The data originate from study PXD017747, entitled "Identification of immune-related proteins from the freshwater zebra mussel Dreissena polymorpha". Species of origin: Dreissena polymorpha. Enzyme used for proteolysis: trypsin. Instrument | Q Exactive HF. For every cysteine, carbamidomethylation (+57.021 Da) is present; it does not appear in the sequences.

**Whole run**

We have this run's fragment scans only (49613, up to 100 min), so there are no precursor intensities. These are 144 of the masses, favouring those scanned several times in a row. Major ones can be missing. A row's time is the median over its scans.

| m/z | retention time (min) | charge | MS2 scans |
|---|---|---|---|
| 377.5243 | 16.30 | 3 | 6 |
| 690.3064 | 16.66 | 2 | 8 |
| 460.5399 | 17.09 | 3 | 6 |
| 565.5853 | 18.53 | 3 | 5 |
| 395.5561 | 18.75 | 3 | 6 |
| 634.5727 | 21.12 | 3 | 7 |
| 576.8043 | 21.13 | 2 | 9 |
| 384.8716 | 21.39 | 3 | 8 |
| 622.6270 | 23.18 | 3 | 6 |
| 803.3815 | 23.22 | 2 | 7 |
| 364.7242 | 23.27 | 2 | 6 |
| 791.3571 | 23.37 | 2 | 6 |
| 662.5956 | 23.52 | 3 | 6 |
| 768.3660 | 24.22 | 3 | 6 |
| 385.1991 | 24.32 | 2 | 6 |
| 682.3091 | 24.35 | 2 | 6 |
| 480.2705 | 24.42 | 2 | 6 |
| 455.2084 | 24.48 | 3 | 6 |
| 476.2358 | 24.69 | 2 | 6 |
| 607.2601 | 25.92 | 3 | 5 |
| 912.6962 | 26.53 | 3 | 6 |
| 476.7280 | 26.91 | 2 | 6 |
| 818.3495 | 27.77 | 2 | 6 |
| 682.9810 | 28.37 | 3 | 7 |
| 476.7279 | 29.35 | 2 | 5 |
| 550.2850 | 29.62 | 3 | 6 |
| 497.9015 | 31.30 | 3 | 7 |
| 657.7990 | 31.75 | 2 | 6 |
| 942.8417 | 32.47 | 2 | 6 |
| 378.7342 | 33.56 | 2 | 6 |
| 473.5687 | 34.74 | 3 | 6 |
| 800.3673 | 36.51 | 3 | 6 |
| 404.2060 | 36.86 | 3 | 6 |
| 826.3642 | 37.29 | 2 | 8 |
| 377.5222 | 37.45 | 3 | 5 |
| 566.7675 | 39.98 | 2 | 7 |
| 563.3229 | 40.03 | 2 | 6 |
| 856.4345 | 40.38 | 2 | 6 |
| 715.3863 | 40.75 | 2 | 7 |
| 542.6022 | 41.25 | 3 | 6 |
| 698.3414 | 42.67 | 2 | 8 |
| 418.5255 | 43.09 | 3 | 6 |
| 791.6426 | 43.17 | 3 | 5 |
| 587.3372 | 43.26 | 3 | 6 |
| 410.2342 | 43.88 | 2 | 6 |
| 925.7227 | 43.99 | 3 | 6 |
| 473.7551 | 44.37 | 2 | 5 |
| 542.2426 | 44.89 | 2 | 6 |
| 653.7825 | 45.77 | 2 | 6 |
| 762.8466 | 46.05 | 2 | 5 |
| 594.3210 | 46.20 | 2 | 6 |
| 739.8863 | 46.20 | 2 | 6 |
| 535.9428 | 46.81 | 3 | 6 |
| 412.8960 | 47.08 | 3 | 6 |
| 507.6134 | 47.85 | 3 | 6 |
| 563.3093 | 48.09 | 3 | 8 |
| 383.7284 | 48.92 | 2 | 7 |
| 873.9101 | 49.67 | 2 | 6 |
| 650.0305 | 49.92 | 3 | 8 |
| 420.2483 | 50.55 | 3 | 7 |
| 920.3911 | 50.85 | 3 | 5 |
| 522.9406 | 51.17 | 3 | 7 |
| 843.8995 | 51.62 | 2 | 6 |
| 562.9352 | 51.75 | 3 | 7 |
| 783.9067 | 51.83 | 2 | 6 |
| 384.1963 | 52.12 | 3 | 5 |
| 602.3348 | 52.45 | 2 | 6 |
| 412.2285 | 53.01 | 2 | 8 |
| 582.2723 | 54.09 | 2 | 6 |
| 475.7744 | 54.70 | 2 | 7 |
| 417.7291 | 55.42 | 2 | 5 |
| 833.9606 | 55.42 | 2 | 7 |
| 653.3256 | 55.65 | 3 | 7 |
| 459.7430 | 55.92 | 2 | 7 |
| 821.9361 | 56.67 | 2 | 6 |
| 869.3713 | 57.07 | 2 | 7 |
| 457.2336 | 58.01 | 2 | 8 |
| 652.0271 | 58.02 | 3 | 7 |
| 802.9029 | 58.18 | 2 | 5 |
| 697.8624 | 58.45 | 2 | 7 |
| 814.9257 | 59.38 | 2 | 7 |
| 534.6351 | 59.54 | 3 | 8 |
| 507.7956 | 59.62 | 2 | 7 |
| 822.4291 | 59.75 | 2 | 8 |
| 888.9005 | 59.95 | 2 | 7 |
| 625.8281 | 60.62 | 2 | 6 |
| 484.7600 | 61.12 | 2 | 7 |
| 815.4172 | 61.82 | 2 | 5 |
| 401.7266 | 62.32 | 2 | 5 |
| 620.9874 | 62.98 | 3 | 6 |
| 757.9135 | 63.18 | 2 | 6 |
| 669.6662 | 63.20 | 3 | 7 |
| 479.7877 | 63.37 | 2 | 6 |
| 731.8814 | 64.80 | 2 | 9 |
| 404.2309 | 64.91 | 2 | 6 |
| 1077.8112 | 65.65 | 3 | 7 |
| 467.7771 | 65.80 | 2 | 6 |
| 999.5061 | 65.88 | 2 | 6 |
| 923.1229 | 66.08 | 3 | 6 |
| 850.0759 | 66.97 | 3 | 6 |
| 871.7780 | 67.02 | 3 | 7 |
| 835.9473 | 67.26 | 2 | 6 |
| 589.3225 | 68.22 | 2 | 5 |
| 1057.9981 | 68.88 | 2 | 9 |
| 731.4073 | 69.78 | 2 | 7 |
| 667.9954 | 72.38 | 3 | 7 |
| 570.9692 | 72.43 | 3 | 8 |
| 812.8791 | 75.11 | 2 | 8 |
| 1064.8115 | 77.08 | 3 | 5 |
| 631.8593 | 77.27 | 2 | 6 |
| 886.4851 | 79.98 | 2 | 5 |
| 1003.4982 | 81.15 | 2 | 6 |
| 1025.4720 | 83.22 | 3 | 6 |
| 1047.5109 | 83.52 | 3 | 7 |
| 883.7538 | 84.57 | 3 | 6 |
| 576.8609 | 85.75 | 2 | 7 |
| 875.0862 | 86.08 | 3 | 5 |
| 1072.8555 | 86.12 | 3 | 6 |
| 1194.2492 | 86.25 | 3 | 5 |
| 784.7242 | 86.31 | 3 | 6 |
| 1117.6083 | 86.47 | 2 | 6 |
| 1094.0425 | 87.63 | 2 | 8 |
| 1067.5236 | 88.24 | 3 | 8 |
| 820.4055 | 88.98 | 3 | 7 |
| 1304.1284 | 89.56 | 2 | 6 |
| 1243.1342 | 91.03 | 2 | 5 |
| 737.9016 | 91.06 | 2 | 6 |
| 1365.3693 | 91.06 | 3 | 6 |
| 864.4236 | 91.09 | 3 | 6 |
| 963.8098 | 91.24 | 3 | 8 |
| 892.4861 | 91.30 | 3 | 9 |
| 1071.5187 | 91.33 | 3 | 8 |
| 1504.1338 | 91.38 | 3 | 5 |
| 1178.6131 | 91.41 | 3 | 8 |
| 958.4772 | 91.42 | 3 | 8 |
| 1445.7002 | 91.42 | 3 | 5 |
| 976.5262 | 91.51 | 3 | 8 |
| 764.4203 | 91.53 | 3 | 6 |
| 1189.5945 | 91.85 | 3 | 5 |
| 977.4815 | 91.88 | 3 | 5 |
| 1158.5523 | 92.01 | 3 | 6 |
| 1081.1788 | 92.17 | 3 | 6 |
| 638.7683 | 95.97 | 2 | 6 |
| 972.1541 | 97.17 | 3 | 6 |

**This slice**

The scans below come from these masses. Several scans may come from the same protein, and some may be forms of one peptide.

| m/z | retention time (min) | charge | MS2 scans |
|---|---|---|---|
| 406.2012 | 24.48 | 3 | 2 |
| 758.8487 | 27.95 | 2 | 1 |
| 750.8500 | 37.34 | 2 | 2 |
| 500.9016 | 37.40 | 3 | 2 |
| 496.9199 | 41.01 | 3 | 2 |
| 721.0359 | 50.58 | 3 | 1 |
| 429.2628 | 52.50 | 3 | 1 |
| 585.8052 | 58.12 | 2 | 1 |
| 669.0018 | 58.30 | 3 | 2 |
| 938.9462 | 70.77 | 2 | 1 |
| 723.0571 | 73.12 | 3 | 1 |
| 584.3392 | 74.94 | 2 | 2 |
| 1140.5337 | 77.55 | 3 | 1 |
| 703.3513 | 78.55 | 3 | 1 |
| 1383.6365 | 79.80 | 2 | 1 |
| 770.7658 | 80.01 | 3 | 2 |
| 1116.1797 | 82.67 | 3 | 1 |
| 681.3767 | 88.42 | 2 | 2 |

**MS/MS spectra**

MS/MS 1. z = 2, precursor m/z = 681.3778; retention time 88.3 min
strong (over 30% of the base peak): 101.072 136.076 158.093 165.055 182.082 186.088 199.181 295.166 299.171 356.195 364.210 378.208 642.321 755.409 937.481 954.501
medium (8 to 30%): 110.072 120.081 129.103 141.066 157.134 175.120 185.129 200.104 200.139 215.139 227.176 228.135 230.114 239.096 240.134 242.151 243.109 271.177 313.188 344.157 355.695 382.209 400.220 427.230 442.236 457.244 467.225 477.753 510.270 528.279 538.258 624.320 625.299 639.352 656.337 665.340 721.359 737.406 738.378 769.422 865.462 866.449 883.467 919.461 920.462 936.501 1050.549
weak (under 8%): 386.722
Ion assignments: 182.082 -> y1 +Y | 295.166 -> y2 +L | 186.088 -> b2 +NA | 299.171 -> b3 +L | 400.220 -> b4 +T | 528.279 -> b5 +Q | 642.321 -> b6 +N | 755.409 -> b7 +I | 883.467 -> b8 +Q | 954.501 -> b9 +A | 382.209 -> b4-18 | 510.270 -> b5-18 | 625.299 -> b6-17 | 738.378 -> b7-17 | 865.462 -> b8-18 | 936.501 -> b9-18 | 937.481 -> b9-17 | 158.093 -> a2 | 271.177 -> a3 | 157.134 -> internal-AL-28 | 185.129 -> internal-AL | 199.181 -> internal-LL-28 | 200.104 -> internal-QA | 200.139 -> internal-NI-28 | 215.139 -> internal-LT | 227.176 -> internal-LL | 228.135 -> internal-NI | 230.114 -> internal-TQ | 242.151 -> internal-IQ | 243.109 -> internal-QN | 313.188 -> internal-IQA | 344.157 -> internal-TQN | 356.195 -> internal-QNI | 427.230 -> internal-NIQA | 457.244 -> internal-LTQN | 101.072 -> imm(Q) | 136.076 -> imm(Y)
Rank 1: NALTQNIQALLY
Est. probability: 99%
Source protein: VWFD domain-containing protein (DPMN_105036, A0A9D4H8U5)

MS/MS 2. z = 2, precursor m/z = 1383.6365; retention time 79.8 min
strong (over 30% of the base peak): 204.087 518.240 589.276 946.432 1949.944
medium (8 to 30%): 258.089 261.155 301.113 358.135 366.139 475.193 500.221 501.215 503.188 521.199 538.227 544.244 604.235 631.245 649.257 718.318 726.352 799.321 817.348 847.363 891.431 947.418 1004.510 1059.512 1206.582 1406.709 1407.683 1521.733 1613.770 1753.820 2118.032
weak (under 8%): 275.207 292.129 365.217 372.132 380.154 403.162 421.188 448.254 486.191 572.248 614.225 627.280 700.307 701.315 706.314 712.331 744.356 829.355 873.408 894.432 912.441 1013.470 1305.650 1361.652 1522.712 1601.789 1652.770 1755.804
Ion assignments: 261.155 -> y2 +NK | 421.188 -> y3 +C | 518.240 -> y4 +P | 589.276 -> y5 +A | 718.318 -> y6 +E | 847.363 -> y7 +E | 946.432 -> y8 +V | 1059.512 -> y9 +I | 1206.582 -> y10 +F | 1305.650 -> y11 +V | 1406.709 -> y12 +T | 1521.733 -> y13 +D | 1652.770 -> y14 +M | 1753.820 -> y15 +T | 1949.944 -> y17 +PV | 2118.032 -> y19 +PA | 292.129 -> b3 +YGA | 521.199 -> b6 +GGD | 649.257 -> b7 +Q | 817.348 -> b9 +PA | 1013.470 -> b11 +PV | 501.215 -> y4-17 | 572.248 -> y5-17 | 700.307 -> y6-18 | 829.355 -> y7-18 | 503.188 -> b6-18 | 631.245 -> b7-18 | 258.089 -> internal-PC | 301.113 -> internal-GDQ | 358.135 -> internal-GGDQ | 365.217 -> internal-PAPV | 372.132 -> internal-PCN | 544.244 -> internal-PVTMD
Rank 1: YGAGGDQPAPVTMDTVFIVEEAPCNK
Est. probability: 99%
Source protein: VWFD domain-containing protein (DPMN_105036, A0A9D4H8U5)

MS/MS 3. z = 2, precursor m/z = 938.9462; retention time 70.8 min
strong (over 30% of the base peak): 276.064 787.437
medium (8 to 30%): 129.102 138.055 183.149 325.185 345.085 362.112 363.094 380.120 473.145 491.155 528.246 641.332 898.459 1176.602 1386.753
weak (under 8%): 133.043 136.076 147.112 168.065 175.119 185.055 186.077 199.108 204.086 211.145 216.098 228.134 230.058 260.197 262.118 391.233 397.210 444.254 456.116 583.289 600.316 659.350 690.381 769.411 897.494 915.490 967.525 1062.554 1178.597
Ion assignments: 147.112 -> y1 +K | 260.197 -> y2 +I | 391.233 -> y3 +M | 690.381 -> y6 +PTT | 787.437 -> y7 +P | 915.490 -> y8 +Q | 1062.554 -> y9 +F | 1176.602 -> y10 +N | 1386.753 -> y12 +PI | 276.064 -> b2 +CD | 363.094 -> b3 +S | 491.155 -> b4 +Q | 129.102 -> y1-18 | 897.494 -> y8-18 | 898.459 -> y8-17 | 345.085 -> b3-18 | 473.145 -> b4-18 | 133.043 -> a1 | 183.149 -> internal-PI-28 | 199.108 -> internal-PT | 211.145 -> internal-PI | 216.098 -> internal-SQ | 228.134 -> internal-IN | 262.118 -> internal-NF | 325.185 -> internal-PIN | 528.246 -> internal-PPTTM | 600.316 -> internal-PINFQ | 641.332 -> internal-PPTTMI
Rank 1: CDSQPINFQPPTTMIK
Est. probability: 99%
Source protein: VWFD domain-containing protein (DPMN_105036, A0A9D4H8U5)

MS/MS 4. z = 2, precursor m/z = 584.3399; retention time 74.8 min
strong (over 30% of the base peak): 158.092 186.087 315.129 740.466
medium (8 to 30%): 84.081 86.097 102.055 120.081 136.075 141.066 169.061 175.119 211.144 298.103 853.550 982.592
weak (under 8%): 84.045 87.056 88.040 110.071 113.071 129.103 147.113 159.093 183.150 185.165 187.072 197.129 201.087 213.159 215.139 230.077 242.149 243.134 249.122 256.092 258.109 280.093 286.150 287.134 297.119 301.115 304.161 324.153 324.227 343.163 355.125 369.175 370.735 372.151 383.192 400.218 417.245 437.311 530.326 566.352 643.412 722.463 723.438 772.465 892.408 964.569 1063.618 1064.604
Ion assignments: 175.119 -> y1 +R | 304.161 -> y2 +E | 417.245 -> y3 +L | 530.326 -> y4 +L | 643.412 -> y5 +L | 740.466 -> y6 +P | 370.735 -> y6^2+ | 853.550 -> y7 +L | 982.592 -> y8 +E | 186.087 -> b2 +NA | 315.129 -> b3 +E | 286.150 -> y2-18 | 400.218 -> y3-17 | 723.438 -> y6-17 | 169.061 -> b2-17 | 297.119 -> b3-18 | 298.103 -> b3-17 | 87.056 -> a1 | 158.092 -> a2 | 287.134 -> a3 | 183.150 -> internal-LP-28 | 201.087 -> internal-AE | 211.144 -> internal-LP | 215.139 -> internal-EL-28 | 243.134 -> internal-EL | 324.227 -> internal-LPL | 437.311 -> internal-LPLL | 566.352 -> internal-PLLLE | 84.045 -> imm(E-18) | 86.097 -> imm(L/I) | 102.055 -> imm(E)
Rank 1: NAELPLLLER
Est. probability: 99%
Source protein: Nicotinamide phosphoribosyltransferase (DPMN_130006, A0A9D4H6T9)

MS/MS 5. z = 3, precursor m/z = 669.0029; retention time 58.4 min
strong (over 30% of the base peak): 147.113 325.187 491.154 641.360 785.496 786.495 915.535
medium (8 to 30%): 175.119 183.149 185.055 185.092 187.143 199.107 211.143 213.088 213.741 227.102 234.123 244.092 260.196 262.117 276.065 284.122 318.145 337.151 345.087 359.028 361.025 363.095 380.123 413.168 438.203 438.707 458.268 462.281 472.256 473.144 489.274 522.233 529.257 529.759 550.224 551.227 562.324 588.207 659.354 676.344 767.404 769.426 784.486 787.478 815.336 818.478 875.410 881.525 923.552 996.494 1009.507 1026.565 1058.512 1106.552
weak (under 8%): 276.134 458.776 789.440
Against scan 3, this peptide measures about 128.11 Da heavier. The peaks in common include scan 3's b2, b3, b4 and y1. Shifted by that mass: scan 3's y6 to 818.478 (y7 here), y7 to 915.535 (y8 here).
Ion assignments: 147.113 -> y1 +K | 818.478 -> y7 | 915.535 -> y8 +P | 458.268 -> y8^2+ | 276.065 -> b2 +CD | 363.095 -> b3 +S | 491.154 -> b4 +Q | 588.207 -> b5 +P | 815.336 -> b7 +IN | 1026.565 -> y9-17 | 345.087 -> b3-18 | 473.144 -> b4-18 | 325.187 -> internal-PIN | 472.256 -> internal-PINF
Rank 1: CDSQPINFQPPTTMIKK
Est. probability: 99%
Source protein: VWFD domain-containing protein (DPMN_105036, A0A9D4H8U5)

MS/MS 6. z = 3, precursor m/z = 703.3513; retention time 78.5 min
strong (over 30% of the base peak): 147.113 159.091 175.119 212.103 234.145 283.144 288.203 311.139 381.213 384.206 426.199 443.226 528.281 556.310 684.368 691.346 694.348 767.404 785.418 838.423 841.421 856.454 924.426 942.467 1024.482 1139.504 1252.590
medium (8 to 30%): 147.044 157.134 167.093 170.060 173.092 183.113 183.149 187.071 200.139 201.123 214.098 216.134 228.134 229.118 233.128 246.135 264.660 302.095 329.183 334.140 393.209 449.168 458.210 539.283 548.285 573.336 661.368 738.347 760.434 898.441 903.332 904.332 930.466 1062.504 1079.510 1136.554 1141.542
Ion assignments: 147.113 -> y1 +K | 234.145 -> y2 +S | 381.213 -> y3 +F | 528.281 -> y4 +F | 691.346 -> y5 +Y | 838.423 -> y6 +F | 1024.482 -> y8 +GE | 1139.504 -> y9 +D | 1252.590 -> y10 +L | 200.139 -> b2 +KA | 329.183 -> b3 +E | 443.226 -> b4 +N | 556.310 -> b5 +I | 684.368 -> b6 +Q | 785.418 -> b7 +T | 393.209 -> b7^2+ | 856.454 -> b8 +A | 216.134 -> y2-18 | 183.113 -> b2-17 | 426.199 -> b4-17 | 539.283 -> b5-17 | 767.404 -> b7-18 | 384.206 -> b7-18^2+ | 173.092 -> internal-TA | 187.071 -> internal-GE | 201.123 -> internal-LD-28 | 228.134 -> internal-NI | 229.118 -> internal-LD | 283.144 -> internal-FY-28 | 311.139 -> internal-FY | 334.140 -> internal-GEF | 449.168 -> internal-DGEF | 458.210 -> internal-FYF
Rank 1: KAENIQTALDGEFYFFSK
Est. probability: 99%
Source protein: Peptidase S9 prolyl oligopeptidase catalytic domain-containing protein (DPMN_096337, A0A9D4R4M7)

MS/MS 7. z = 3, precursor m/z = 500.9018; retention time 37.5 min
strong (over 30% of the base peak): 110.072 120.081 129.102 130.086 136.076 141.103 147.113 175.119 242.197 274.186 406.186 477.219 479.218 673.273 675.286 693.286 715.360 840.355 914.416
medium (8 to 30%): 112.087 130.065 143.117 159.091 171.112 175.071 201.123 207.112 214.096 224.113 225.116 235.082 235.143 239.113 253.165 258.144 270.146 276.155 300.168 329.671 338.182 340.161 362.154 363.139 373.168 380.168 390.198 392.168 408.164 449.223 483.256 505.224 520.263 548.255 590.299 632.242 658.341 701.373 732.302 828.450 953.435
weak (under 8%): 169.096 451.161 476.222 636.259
Ion assignments: 147.113 -> y1 +K | 276.155 -> y2 +E | 390.198 -> y3 +N | 505.224 -> y4 +D | 636.259 -> y5 +M | 693.286 -> y6 +G | 840.355 -> y7 +F | 953.435 -> y8 +I | 477.219 -> y8^2+ | 169.096 -> b2 +AP | 548.255 -> b5 +QNH | 129.102 -> y1-18 | 130.086 -> y1-17 | 258.144 -> y2-18 | 373.168 -> y3-17 | 675.286 -> y6-18 | 141.103 -> a2 | 520.263 -> a5 | 340.161 -> internal-PQN | 380.168 -> internal-QNH | 449.223 -> internal-IFGM | 451.161 -> internal-FGMD | 590.299 -> internal-PQNHI | 110.072 -> imm(H) | 120.081 -> imm(F)
Rank 1: APQNHIFGMDNEK
Est. probability: 99%
Source protein: VWFD domain-containing protein (DPMN_105036, A0A9D4H8U5)

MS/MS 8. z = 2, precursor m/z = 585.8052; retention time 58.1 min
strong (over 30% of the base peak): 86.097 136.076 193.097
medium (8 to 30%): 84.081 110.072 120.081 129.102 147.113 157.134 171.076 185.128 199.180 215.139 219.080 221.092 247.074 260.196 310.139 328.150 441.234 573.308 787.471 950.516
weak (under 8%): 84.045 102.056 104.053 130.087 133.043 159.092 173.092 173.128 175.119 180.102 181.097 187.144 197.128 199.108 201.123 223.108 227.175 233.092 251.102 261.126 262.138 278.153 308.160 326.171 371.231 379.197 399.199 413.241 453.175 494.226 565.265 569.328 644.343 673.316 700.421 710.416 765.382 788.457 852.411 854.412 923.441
Ion assignments: 147.113 -> y1 +K | 260.196 -> y2 +I | 700.421 -> y6 | 950.516 -> y8 +YS | 221.092 -> b2 +GY | 129.102 -> y1-18 | 130.087 -> y1-17 | 371.231 -> y3-18 | 569.328 -> y5-18 | 453.175 -> b4-18 | 193.097 -> a2 | 173.128 -> internal-SI-28 | 181.097 -> internal-PT-18 | 199.108 -> internal-PT | 201.123 -> internal-SI | 223.108 -> internal-YS-28 | 233.092 -> internal-YS-18 | 251.102 -> internal-YS | 310.139 -> internal-PTE-18 | 328.150 -> internal-PTE | 441.234 -> internal-IPTE | 84.045 -> imm(E-18) | 84.081 -> imm(K-17) | 86.097 -> imm(L/I) | 102.056 -> imm(E) | 136.076 -> imm(Y)
Rank 1: GYYSIPTEIK
Est. probability: 98%
Source protein: Peptidase S9 prolyl oligopeptidase catalytic domain-containing protein (DPMN_096337, A0A9D4R4M7)

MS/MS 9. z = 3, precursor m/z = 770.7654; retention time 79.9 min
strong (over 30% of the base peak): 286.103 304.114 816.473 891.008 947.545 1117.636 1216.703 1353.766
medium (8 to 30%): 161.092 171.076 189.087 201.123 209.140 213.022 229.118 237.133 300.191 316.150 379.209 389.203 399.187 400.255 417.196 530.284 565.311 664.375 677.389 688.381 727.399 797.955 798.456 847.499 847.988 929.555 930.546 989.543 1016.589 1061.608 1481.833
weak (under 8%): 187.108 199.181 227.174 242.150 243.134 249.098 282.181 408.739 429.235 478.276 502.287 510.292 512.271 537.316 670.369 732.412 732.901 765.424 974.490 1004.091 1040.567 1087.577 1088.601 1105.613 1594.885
Ion assignments: 400.255 -> y4 | 816.473 -> y7 +PYR | 408.739 -> y7^2+ | 929.555 -> y8 +L | 1016.589 -> y9 +S | 1117.636 -> y10 +T | 1216.703 -> y11 +V | 1353.766 -> y12 +H | 677.389 -> y12^2+ | 1481.833 -> y13 +Q | 797.955 -> y14^2+ +L | 847.499 -> y15^2+ +V | 891.008 -> y16^2+ +S | 947.545 -> y17^2+ +L | 1004.091 -> y18^2+ +L | 1061.608 -> y19^2+ +D | 189.087 -> b2 +TS | 304.114 -> b3 +D | 417.196 -> b4 +L | 530.284 -> b5 +L | 732.412 -> y13-18^2+ | 732.901 -> y13-17^2+ | 171.076 -> b2-18 | 286.103 -> b3-18 | 399.187 -> b4-18 | 512.271 -> b5-18 | 161.092 -> a2 | 389.203 -> a4 | 502.287 -> a5 | 187.108 -> internal-SV | 199.181 -> internal-LL-28 | 201.123 -> internal-LS | 209.140 -> internal-HV-28 | 227.174 -> internal-LL | 229.118 -> internal-DL | 237.133 -> internal-HV | 242.150 -> internal-LQ | 282.181 -> internal-LSV-18 | 300.191 -> internal-LSV | 316.150 -> internal-SDL | 379.209 -> internal-LQH | 429.235 -> internal-SDLL | 478.276 -> internal-VLQH | 670.369 -> internal-PYRPGV | 798.456 -> y14^2+ M+1
Rank 1: TSDLLSVLQHVTSLPYRPGVK
Est. probability: 99%
Source protein: VWFD domain-containing protein (DPMN_105036, A0A9D4H8U5)

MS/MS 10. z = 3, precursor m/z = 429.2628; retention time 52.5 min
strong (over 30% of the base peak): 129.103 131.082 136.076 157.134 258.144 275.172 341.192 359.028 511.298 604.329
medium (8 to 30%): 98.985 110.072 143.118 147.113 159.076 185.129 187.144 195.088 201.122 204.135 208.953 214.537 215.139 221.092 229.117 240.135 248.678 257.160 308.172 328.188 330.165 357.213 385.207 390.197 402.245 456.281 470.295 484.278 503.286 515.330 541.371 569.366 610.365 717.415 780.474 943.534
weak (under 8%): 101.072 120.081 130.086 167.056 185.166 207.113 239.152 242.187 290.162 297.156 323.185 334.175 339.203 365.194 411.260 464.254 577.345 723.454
Ion assignments: 147.113 -> y1 +K | 275.172 -> y2 +Q | 390.197 -> y3 +D | 503.286 -> y4 +L | 604.329 -> y5 +T | 717.415 -> y6 +I | 242.187 -> b2 +LK | 357.213 -> b3 +D | 470.295 -> b4 +I | 569.366 -> b5 +V | 129.103 -> y1-18 | 130.086 -> y1-17 | 257.160 -> y2-18 | 258.144 -> y2-17 | 456.281 -> y8-18^2+ | 339.203 -> b3-18 | 541.371 -> a5 | 328.188 -> internal-DIV | 330.165 -> internal-TLD | 101.072 -> imm(Q)
Rank 1: LKDIVITLDQK
Est. probability: 99%
Source protein: VWFD domain-containing protein (DPMN_105036, A0A9D4H8U5)

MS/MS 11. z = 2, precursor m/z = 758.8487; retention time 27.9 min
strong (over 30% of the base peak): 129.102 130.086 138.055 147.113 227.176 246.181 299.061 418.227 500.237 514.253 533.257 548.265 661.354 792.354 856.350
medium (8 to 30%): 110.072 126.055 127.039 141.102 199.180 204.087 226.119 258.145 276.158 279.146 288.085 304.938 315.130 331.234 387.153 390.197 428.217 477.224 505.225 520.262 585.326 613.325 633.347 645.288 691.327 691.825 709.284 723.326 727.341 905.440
Against scan 7, the neutral mass is about 16.00 Da heavier. Shared peaks include that scan's b5, y1, y2, y3 and y4. Shifted by that mass: that scan's y6 to 709.284, y7 to 856.350.
Ion assignments: 147.113 -> y1 +K | 276.158 -> y2 +E | 390.197 -> y3 +N | 505.225 -> y4 +D | 709.284 -> y6 +GM(ox) | 856.350 -> y7 +F | 723.326 -> y12^2+ | 548.265 -> b5 | 661.354 -> b6 +I | 129.102 -> y1-18 | 130.086 -> y1-17 | 258.145 -> y2-18 | 645.288 -> y6-64 | 792.354 -> y7-64 | 905.440 -> y8-64 | 691.327 -> y12-64^2+ | 279.146 -> b3-18 | 141.102 -> a2 | 520.262 -> a5 | 633.347 -> a6 | 477.224 -> internal-PQNH | 110.072 -> imm(H) | 691.825 -> y12-64^2+ M+1
Rank 1: APQNHIFGM(ox)DNEK
Est. probability: 99%
Source protein: VWFD domain-containing protein (DPMN_105036, A0A9D4H8U5)

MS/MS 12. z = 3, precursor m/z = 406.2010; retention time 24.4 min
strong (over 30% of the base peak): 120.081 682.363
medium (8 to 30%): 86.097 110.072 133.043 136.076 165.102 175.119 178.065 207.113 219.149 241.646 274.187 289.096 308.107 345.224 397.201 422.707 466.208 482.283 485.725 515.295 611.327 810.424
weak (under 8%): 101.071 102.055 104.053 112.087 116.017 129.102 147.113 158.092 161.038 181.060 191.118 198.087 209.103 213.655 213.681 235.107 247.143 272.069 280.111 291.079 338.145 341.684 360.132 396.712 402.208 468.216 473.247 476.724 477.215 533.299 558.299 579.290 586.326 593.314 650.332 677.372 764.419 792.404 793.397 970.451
Ion assignments: 175.119 -> y1 +R | 274.187 -> y2 +V | 345.224 -> y3 +A | 482.283 -> y4 +H | 241.646 -> y4^2+ | 611.327 -> y5 +E | 682.363 -> y6 +A | 341.684 -> y6^2+ | 810.424 -> y7 +Q | 970.451 -> y8 +C | 485.725 -> y8^2+ | 247.143 -> b2 +VF | 158.092 -> y1-17 | 593.314 -> y5-18 | 792.404 -> y7-18 | 793.397 -> y7-17 | 396.712 -> y7-18^2+ | 397.201 -> y7-17^2+ | 476.724 -> y8-18^2+ | 477.215 -> y8-17^2+ | 219.149 -> a2 | 209.103 -> internal-HA | 280.111 -> internal-FC-28 | 289.096 -> internal-CQ | 308.107 -> internal-FC | 338.145 -> internal-AEH | 360.132 -> internal-CQA | 466.208 -> internal-QAEH | 101.071 -> imm(Q) | 102.055 -> imm(E) | 110.072 -> imm(H) | 112.087 -> imm(R-17) | 120.081 -> imm(F) | 133.043 -> imm(C(cam))
Rank 1: VFCQAEHAVR
Est. probability: 75%

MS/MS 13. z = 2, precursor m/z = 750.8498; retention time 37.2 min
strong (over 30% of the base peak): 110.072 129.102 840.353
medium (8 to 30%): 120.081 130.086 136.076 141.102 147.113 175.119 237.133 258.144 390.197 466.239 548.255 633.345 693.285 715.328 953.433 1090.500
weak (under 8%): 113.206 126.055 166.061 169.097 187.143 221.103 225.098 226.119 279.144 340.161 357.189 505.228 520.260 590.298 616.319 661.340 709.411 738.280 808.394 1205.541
Same neutral mass as scan 7, at another charge and at about the same time. Recurring here: scan 7's b2, b5, y1, y3, y4, y6, y7 and y8.
Ion assignments: 147.113 -> y1 +K | 390.197 -> y3 +NE | 505.228 -> y4 +D | 693.285 -> y6 +GM | 840.353 -> y7 +F | 953.433 -> y8 +I | 1090.500 -> y9 +H | 715.328 -> y12^2+ +PQN | 169.097 -> b2 +AP | 548.255 -> b5 +QNH | 661.340 -> b6 +I | 129.102 -> y1-18 | 130.086 -> y1-17 | 258.144 -> y2-18 | 279.144 -> b3-18 | 141.102 -> a2 | 520.260 -> a5 | 633.345 -> a6 | 226.119 -> internal-PQ | 340.161 -> internal-PQN | 110.072 -> imm(H) | 120.081 -> imm(F)
Rank 1: APQNHIFGMDNEK
Est. probability: 99%
Source protein: VWFD domain-containing protein (DPMN_105036, A0A9D4H8U5)

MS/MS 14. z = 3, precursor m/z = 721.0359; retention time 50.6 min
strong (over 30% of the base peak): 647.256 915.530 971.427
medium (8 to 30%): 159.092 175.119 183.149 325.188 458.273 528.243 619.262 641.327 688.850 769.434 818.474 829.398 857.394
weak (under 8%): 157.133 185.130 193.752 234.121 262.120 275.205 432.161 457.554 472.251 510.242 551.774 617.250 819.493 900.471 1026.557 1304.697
Compared with scan 5, this peptide measures about 156.10 Da heavier. Shared peaks include that scan's y7, y8 and y8^2+. Moved by the same mass: that scan's b2 to 432.161 (b3 here), b4 to 647.256 (b5 here), b7 to 971.427 (b8 here).
Ion assignments: 275.205 -> y2 +KK | 818.474 -> y7 | 915.530 -> y8 +P | 458.273 -> y8^2+ | 1304.697 -> y11 +NFQ | 432.161 -> b3 +RCD | 647.256 -> b5 +SQ | 857.394 -> b7 +PI | 971.427 -> b8 +N | 1026.557 -> y9-17 | 619.262 -> a5 | 829.398 -> a7 | 325.188 -> internal-PIN | 472.251 -> internal-PINF | 528.243 -> internal-PPTTM | 641.327 -> internal-PPTTMI
Rank 1: RCDSQPINFQPPTTMIKK
Est. probability: 90%
Source protein: VWFD domain-containing protein (DPMN_105036, A0A9D4H8U5)

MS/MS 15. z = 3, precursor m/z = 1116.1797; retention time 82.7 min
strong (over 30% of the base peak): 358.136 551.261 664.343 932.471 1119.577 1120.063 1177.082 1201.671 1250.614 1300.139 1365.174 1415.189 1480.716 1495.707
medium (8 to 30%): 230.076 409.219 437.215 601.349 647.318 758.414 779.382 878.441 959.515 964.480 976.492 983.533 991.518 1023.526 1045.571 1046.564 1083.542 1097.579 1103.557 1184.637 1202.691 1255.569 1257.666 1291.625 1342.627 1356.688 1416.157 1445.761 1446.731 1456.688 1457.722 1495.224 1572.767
Ion assignments: 1480.716 -> y12 | 932.471 -> y15^2+ +NLR | 1119.577 -> y19^2+ | 1177.082 -> y20^2+ +D | 1250.614 -> y21^2+ +F | 1300.139 -> y22^2+ +V | 1415.189 -> y24^2+ +TE | 1495.224 -> y25^2+ +C | 230.076 -> b2 +ND | 358.136 -> b3 +Q | 1023.526 -> y17-18^2+ | 1291.625 -> y22-17^2+
Rank 1: NDQCTEVFDSSLSNLRPCFLMVSPNPYR
Est. probability: 90%
Source protein: VWFD domain-containing protein (DPMN_105036, A0A9D4H8U5)

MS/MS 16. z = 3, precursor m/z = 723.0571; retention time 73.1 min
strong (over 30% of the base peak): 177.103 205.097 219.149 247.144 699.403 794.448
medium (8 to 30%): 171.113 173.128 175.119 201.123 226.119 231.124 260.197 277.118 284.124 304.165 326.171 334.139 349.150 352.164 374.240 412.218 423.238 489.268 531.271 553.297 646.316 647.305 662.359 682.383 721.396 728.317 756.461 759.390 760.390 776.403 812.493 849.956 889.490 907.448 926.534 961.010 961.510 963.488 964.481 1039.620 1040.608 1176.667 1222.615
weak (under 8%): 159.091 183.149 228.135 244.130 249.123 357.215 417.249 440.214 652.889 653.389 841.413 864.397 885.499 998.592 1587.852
Ion assignments: 260.197 -> y2 +LK | 374.240 -> y3 +N | 489.268 -> y4 +D | 699.403 -> y6 +PI | 812.493 -> y7 +L | 926.534 -> y8 +N | 1039.620 -> y9 +I | 1176.667 -> y10 +H | 652.889 -> y11^2+ +K | 794.448 -> y14^2+ +PAD | 961.010 -> y17^2+ +GFE | 247.144 -> b2 +VF | 304.165 -> b3 +G | 357.215 -> y3-17 | 682.383 -> y6-17 | 849.956 -> y15-18^2+ | 219.149 -> a2 | 177.103 -> internal-FG-28 | 205.097 -> internal-FG | 228.135 -> internal-IN | 244.130 -> internal-DK | 249.123 -> internal-FE-28 | 277.118 -> internal-FE | 284.124 -> internal-PAD | 326.171 -> internal-PID | 334.139 -> internal-GFE | 352.164 -> internal-FGF | 412.218 -> internal-PADK | 440.214 -> internal-PIDN | 553.297 -> internal-PIDNL | 662.359 -> internal-PADKHI | 961.510 -> y17^2+ M+1
Rank 1: VFGFEPADKHINLPIDNLK
Est. probability: 99%
Source protein: Peptidase S9 prolyl oligopeptidase catalytic domain-containing protein (DPMN_096337, A0A9D4R4M7)

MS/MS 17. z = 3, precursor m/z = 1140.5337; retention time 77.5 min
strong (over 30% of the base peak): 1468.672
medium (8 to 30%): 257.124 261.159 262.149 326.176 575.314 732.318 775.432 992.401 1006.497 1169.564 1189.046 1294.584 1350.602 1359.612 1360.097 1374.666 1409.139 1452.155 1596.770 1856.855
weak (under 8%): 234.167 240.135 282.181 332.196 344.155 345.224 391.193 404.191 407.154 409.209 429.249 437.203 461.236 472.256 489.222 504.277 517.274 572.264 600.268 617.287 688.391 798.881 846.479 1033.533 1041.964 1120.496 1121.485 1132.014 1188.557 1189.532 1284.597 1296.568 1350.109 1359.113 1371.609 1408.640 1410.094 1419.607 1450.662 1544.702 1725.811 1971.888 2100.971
Ion assignments: 262.149 -> y2 +SR | 391.193 -> y3 +E | 504.277 -> y4 +L | 575.314 -> y5 +A | 688.391 -> y6 +L | 775.432 -> y7 +S | 846.479 -> y8 +A | 1006.497 -> y9 +C | 1169.564 -> y10 +Y | 1284.597 -> y11 +D | 1371.609 -> y12 +S | 1468.672 -> y13 +P | 1596.770 -> y14 +K | 798.881 -> y14^2+ | 1725.811 -> y15 +E | 1856.855 -> y16 +M | 1971.888 -> y17 +D | 1132.014 -> y19^2+ +YQ | 1188.557 -> y20^2+ +L | 1294.584 -> y22^2+ +PD | 1359.113 -> y23^2+ +E | 1408.640 -> y24^2+ +V | 1452.155 -> y25^2+ +S | 1544.702 -> y27^2+ +GQ | 261.159 -> b2 +LF | 332.196 -> b3 +A | 517.274 -> b5 +GQ | 1450.662 -> y13-18 | 1041.964 -> y18-17^2+ | 1350.109 -> y23-18^2+ | 1350.602 -> y23-17^2+ | 257.124 -> internal-AGQ | 344.155 -> internal-AGQS | 404.191 -> internal-FAGQ | 407.154 -> internal-YQD | 732.318 -> internal-PDLYQD | 1359.612 -> y23^2+ M+1 | 1409.139 -> y24^2+ M+1
Rank 1: LFAGQSVEPDLYQDMEKPSDYCASLALESR
Est. probability: 99%
Source protein: VWFD domain-containing protein (DPMN_105036, A0A9D4H8U5)

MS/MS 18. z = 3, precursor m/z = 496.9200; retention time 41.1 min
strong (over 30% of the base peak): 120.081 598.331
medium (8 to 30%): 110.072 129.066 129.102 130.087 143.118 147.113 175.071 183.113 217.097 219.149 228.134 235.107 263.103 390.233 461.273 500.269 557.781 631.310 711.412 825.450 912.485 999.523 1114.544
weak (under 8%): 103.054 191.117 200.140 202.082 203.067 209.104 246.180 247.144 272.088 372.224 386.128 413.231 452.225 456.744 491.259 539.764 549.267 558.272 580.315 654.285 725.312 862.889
Ion assignments: 147.113 -> y1 +K | 246.180 -> y2 +V | 390.233 -> y4 +GS | 461.273 -> y5 +A | 598.331 -> y6 +H | 711.412 -> y7 +L | 825.450 -> y8 +N | 413.231 -> y8^2+ | 912.485 -> y9 +S | 456.744 -> y9^2+ | 999.523 -> y10 +S | 500.269 -> y10^2+ | 1114.544 -> y11 +D | 557.781 -> y11^2+ | 631.310 -> y12^2+ +F | 129.066 -> b2 +GA | 228.134 -> b3 +V | 129.102 -> y1-18 | 130.087 -> y1-17 | 372.224 -> y4-18 | 580.315 -> y6-18 | 491.259 -> y10-18^2+ | 549.267 -> y11-17^2+ | 200.140 -> a3 | 175.071 -> internal-SS | 202.082 -> internal-SN | 203.067 -> internal-DS | 209.104 -> internal-HA | 219.149 -> internal-VF-28 | 235.107 -> internal-FD-28 | 247.144 -> internal-VF | 263.103 -> internal-FD | 452.225 -> internal-SNLH | 110.072 -> imm(H) | 120.081 -> imm(F)
Rank 1: GAVFDSSNLHAGSVK
Est. probability: 99%
Source protein: VWFD domain-containing protein (DPMN_105036, A0A9D4H8U5)

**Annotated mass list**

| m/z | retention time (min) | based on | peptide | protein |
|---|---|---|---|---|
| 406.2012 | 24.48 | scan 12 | VFCQAEHAVR (uncertain) | - |
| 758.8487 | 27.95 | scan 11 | APQNHIFGM(ox)DNEK | VWFD domain-containing protein (A0A9D4H8U5) |
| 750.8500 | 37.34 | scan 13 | APQNHIFGMDNEK | VWFD domain-containing protein (A0A9D4H8U5) |
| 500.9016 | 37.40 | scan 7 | APQNHIFGMDNEK | VWFD domain-containing protein (A0A9D4H8U5) |
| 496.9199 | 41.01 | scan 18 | GAVFDSSNLHAGSVK | VWFD domain-containing protein (A0A9D4H8U5) |
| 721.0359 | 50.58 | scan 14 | RCDSQPINFQPPTTMIKK | VWFD domain-containing protein (A0A9D4H8U5) |
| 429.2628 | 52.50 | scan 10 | LKDIVITLDQK | VWFD domain-containing protein (A0A9D4H8U5) |
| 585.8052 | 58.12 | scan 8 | GYYSIPTEIK | Peptidase S9 prolyl oligopeptidase catalytic domain-containing protein (A0A9D4R4M7) |
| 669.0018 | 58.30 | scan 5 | CDSQPINFQPPTTMIKK | VWFD domain-containing protein (A0A9D4H8U5) |
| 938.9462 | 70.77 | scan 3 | CDSQPINFQPPTTMIK | VWFD domain-containing protein (A0A9D4H8U5) |
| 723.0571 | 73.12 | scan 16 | VFGFEPADKHINLPIDNLK | Peptidase S9 prolyl oligopeptidase catalytic domain-containing protein (A0A9D4R4M7) |
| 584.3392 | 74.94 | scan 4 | NAELPLLLER | Nicotinamide phosphoribosyltransferase (A0A9D4H6T9) |
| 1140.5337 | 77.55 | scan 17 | LFAGQSVEPDLYQDMEKPSDYCASLALESR | VWFD domain-containing protein (A0A9D4H8U5) |
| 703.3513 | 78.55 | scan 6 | KAENIQTALDGEFYFFSK | Peptidase S9 prolyl oligopeptidase catalytic domain-containing protein (A0A9D4R4M7) |
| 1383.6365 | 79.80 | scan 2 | YGAGGDQPAPVTMDTVFIVEEAPCNK | VWFD domain-containing protein (A0A9D4H8U5) |
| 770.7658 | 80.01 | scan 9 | TSDLLSVLQHVTSLPYRPGVK | VWFD domain-containing protein (A0A9D4H8U5) |
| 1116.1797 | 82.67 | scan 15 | NDQCTEVFDSSLSNLRPCFLMVSPNPYR | VWFD domain-containing protein (A0A9D4H8U5) |
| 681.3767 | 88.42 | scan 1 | NALTQNIQALLY | VWFD domain-containing protein (A0A9D4H8U5) |

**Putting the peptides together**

- Scans 1, 2, 3, 5, 7, 9, 10, 11, 13, 14, 15, 17 and 18: 11 peptides of VWFD domain-containing protein (DPMN_105036, A0A9D4H8U5). These scans cover residues 1541-1568, 1617-1642, 1648-1658, 1711-1731, 1779-1836, 1876-1893 and 1899-1910 of its 1910 residues.
- Scans 6, 8 and 16: 3 peptides of Peptidase S9 prolyl oligopeptidase catalytic domain-containing protein (DPMN_096337, A0A9D4R4M7). These scans cover residues 379-388 and 623-659 of its 659 residues.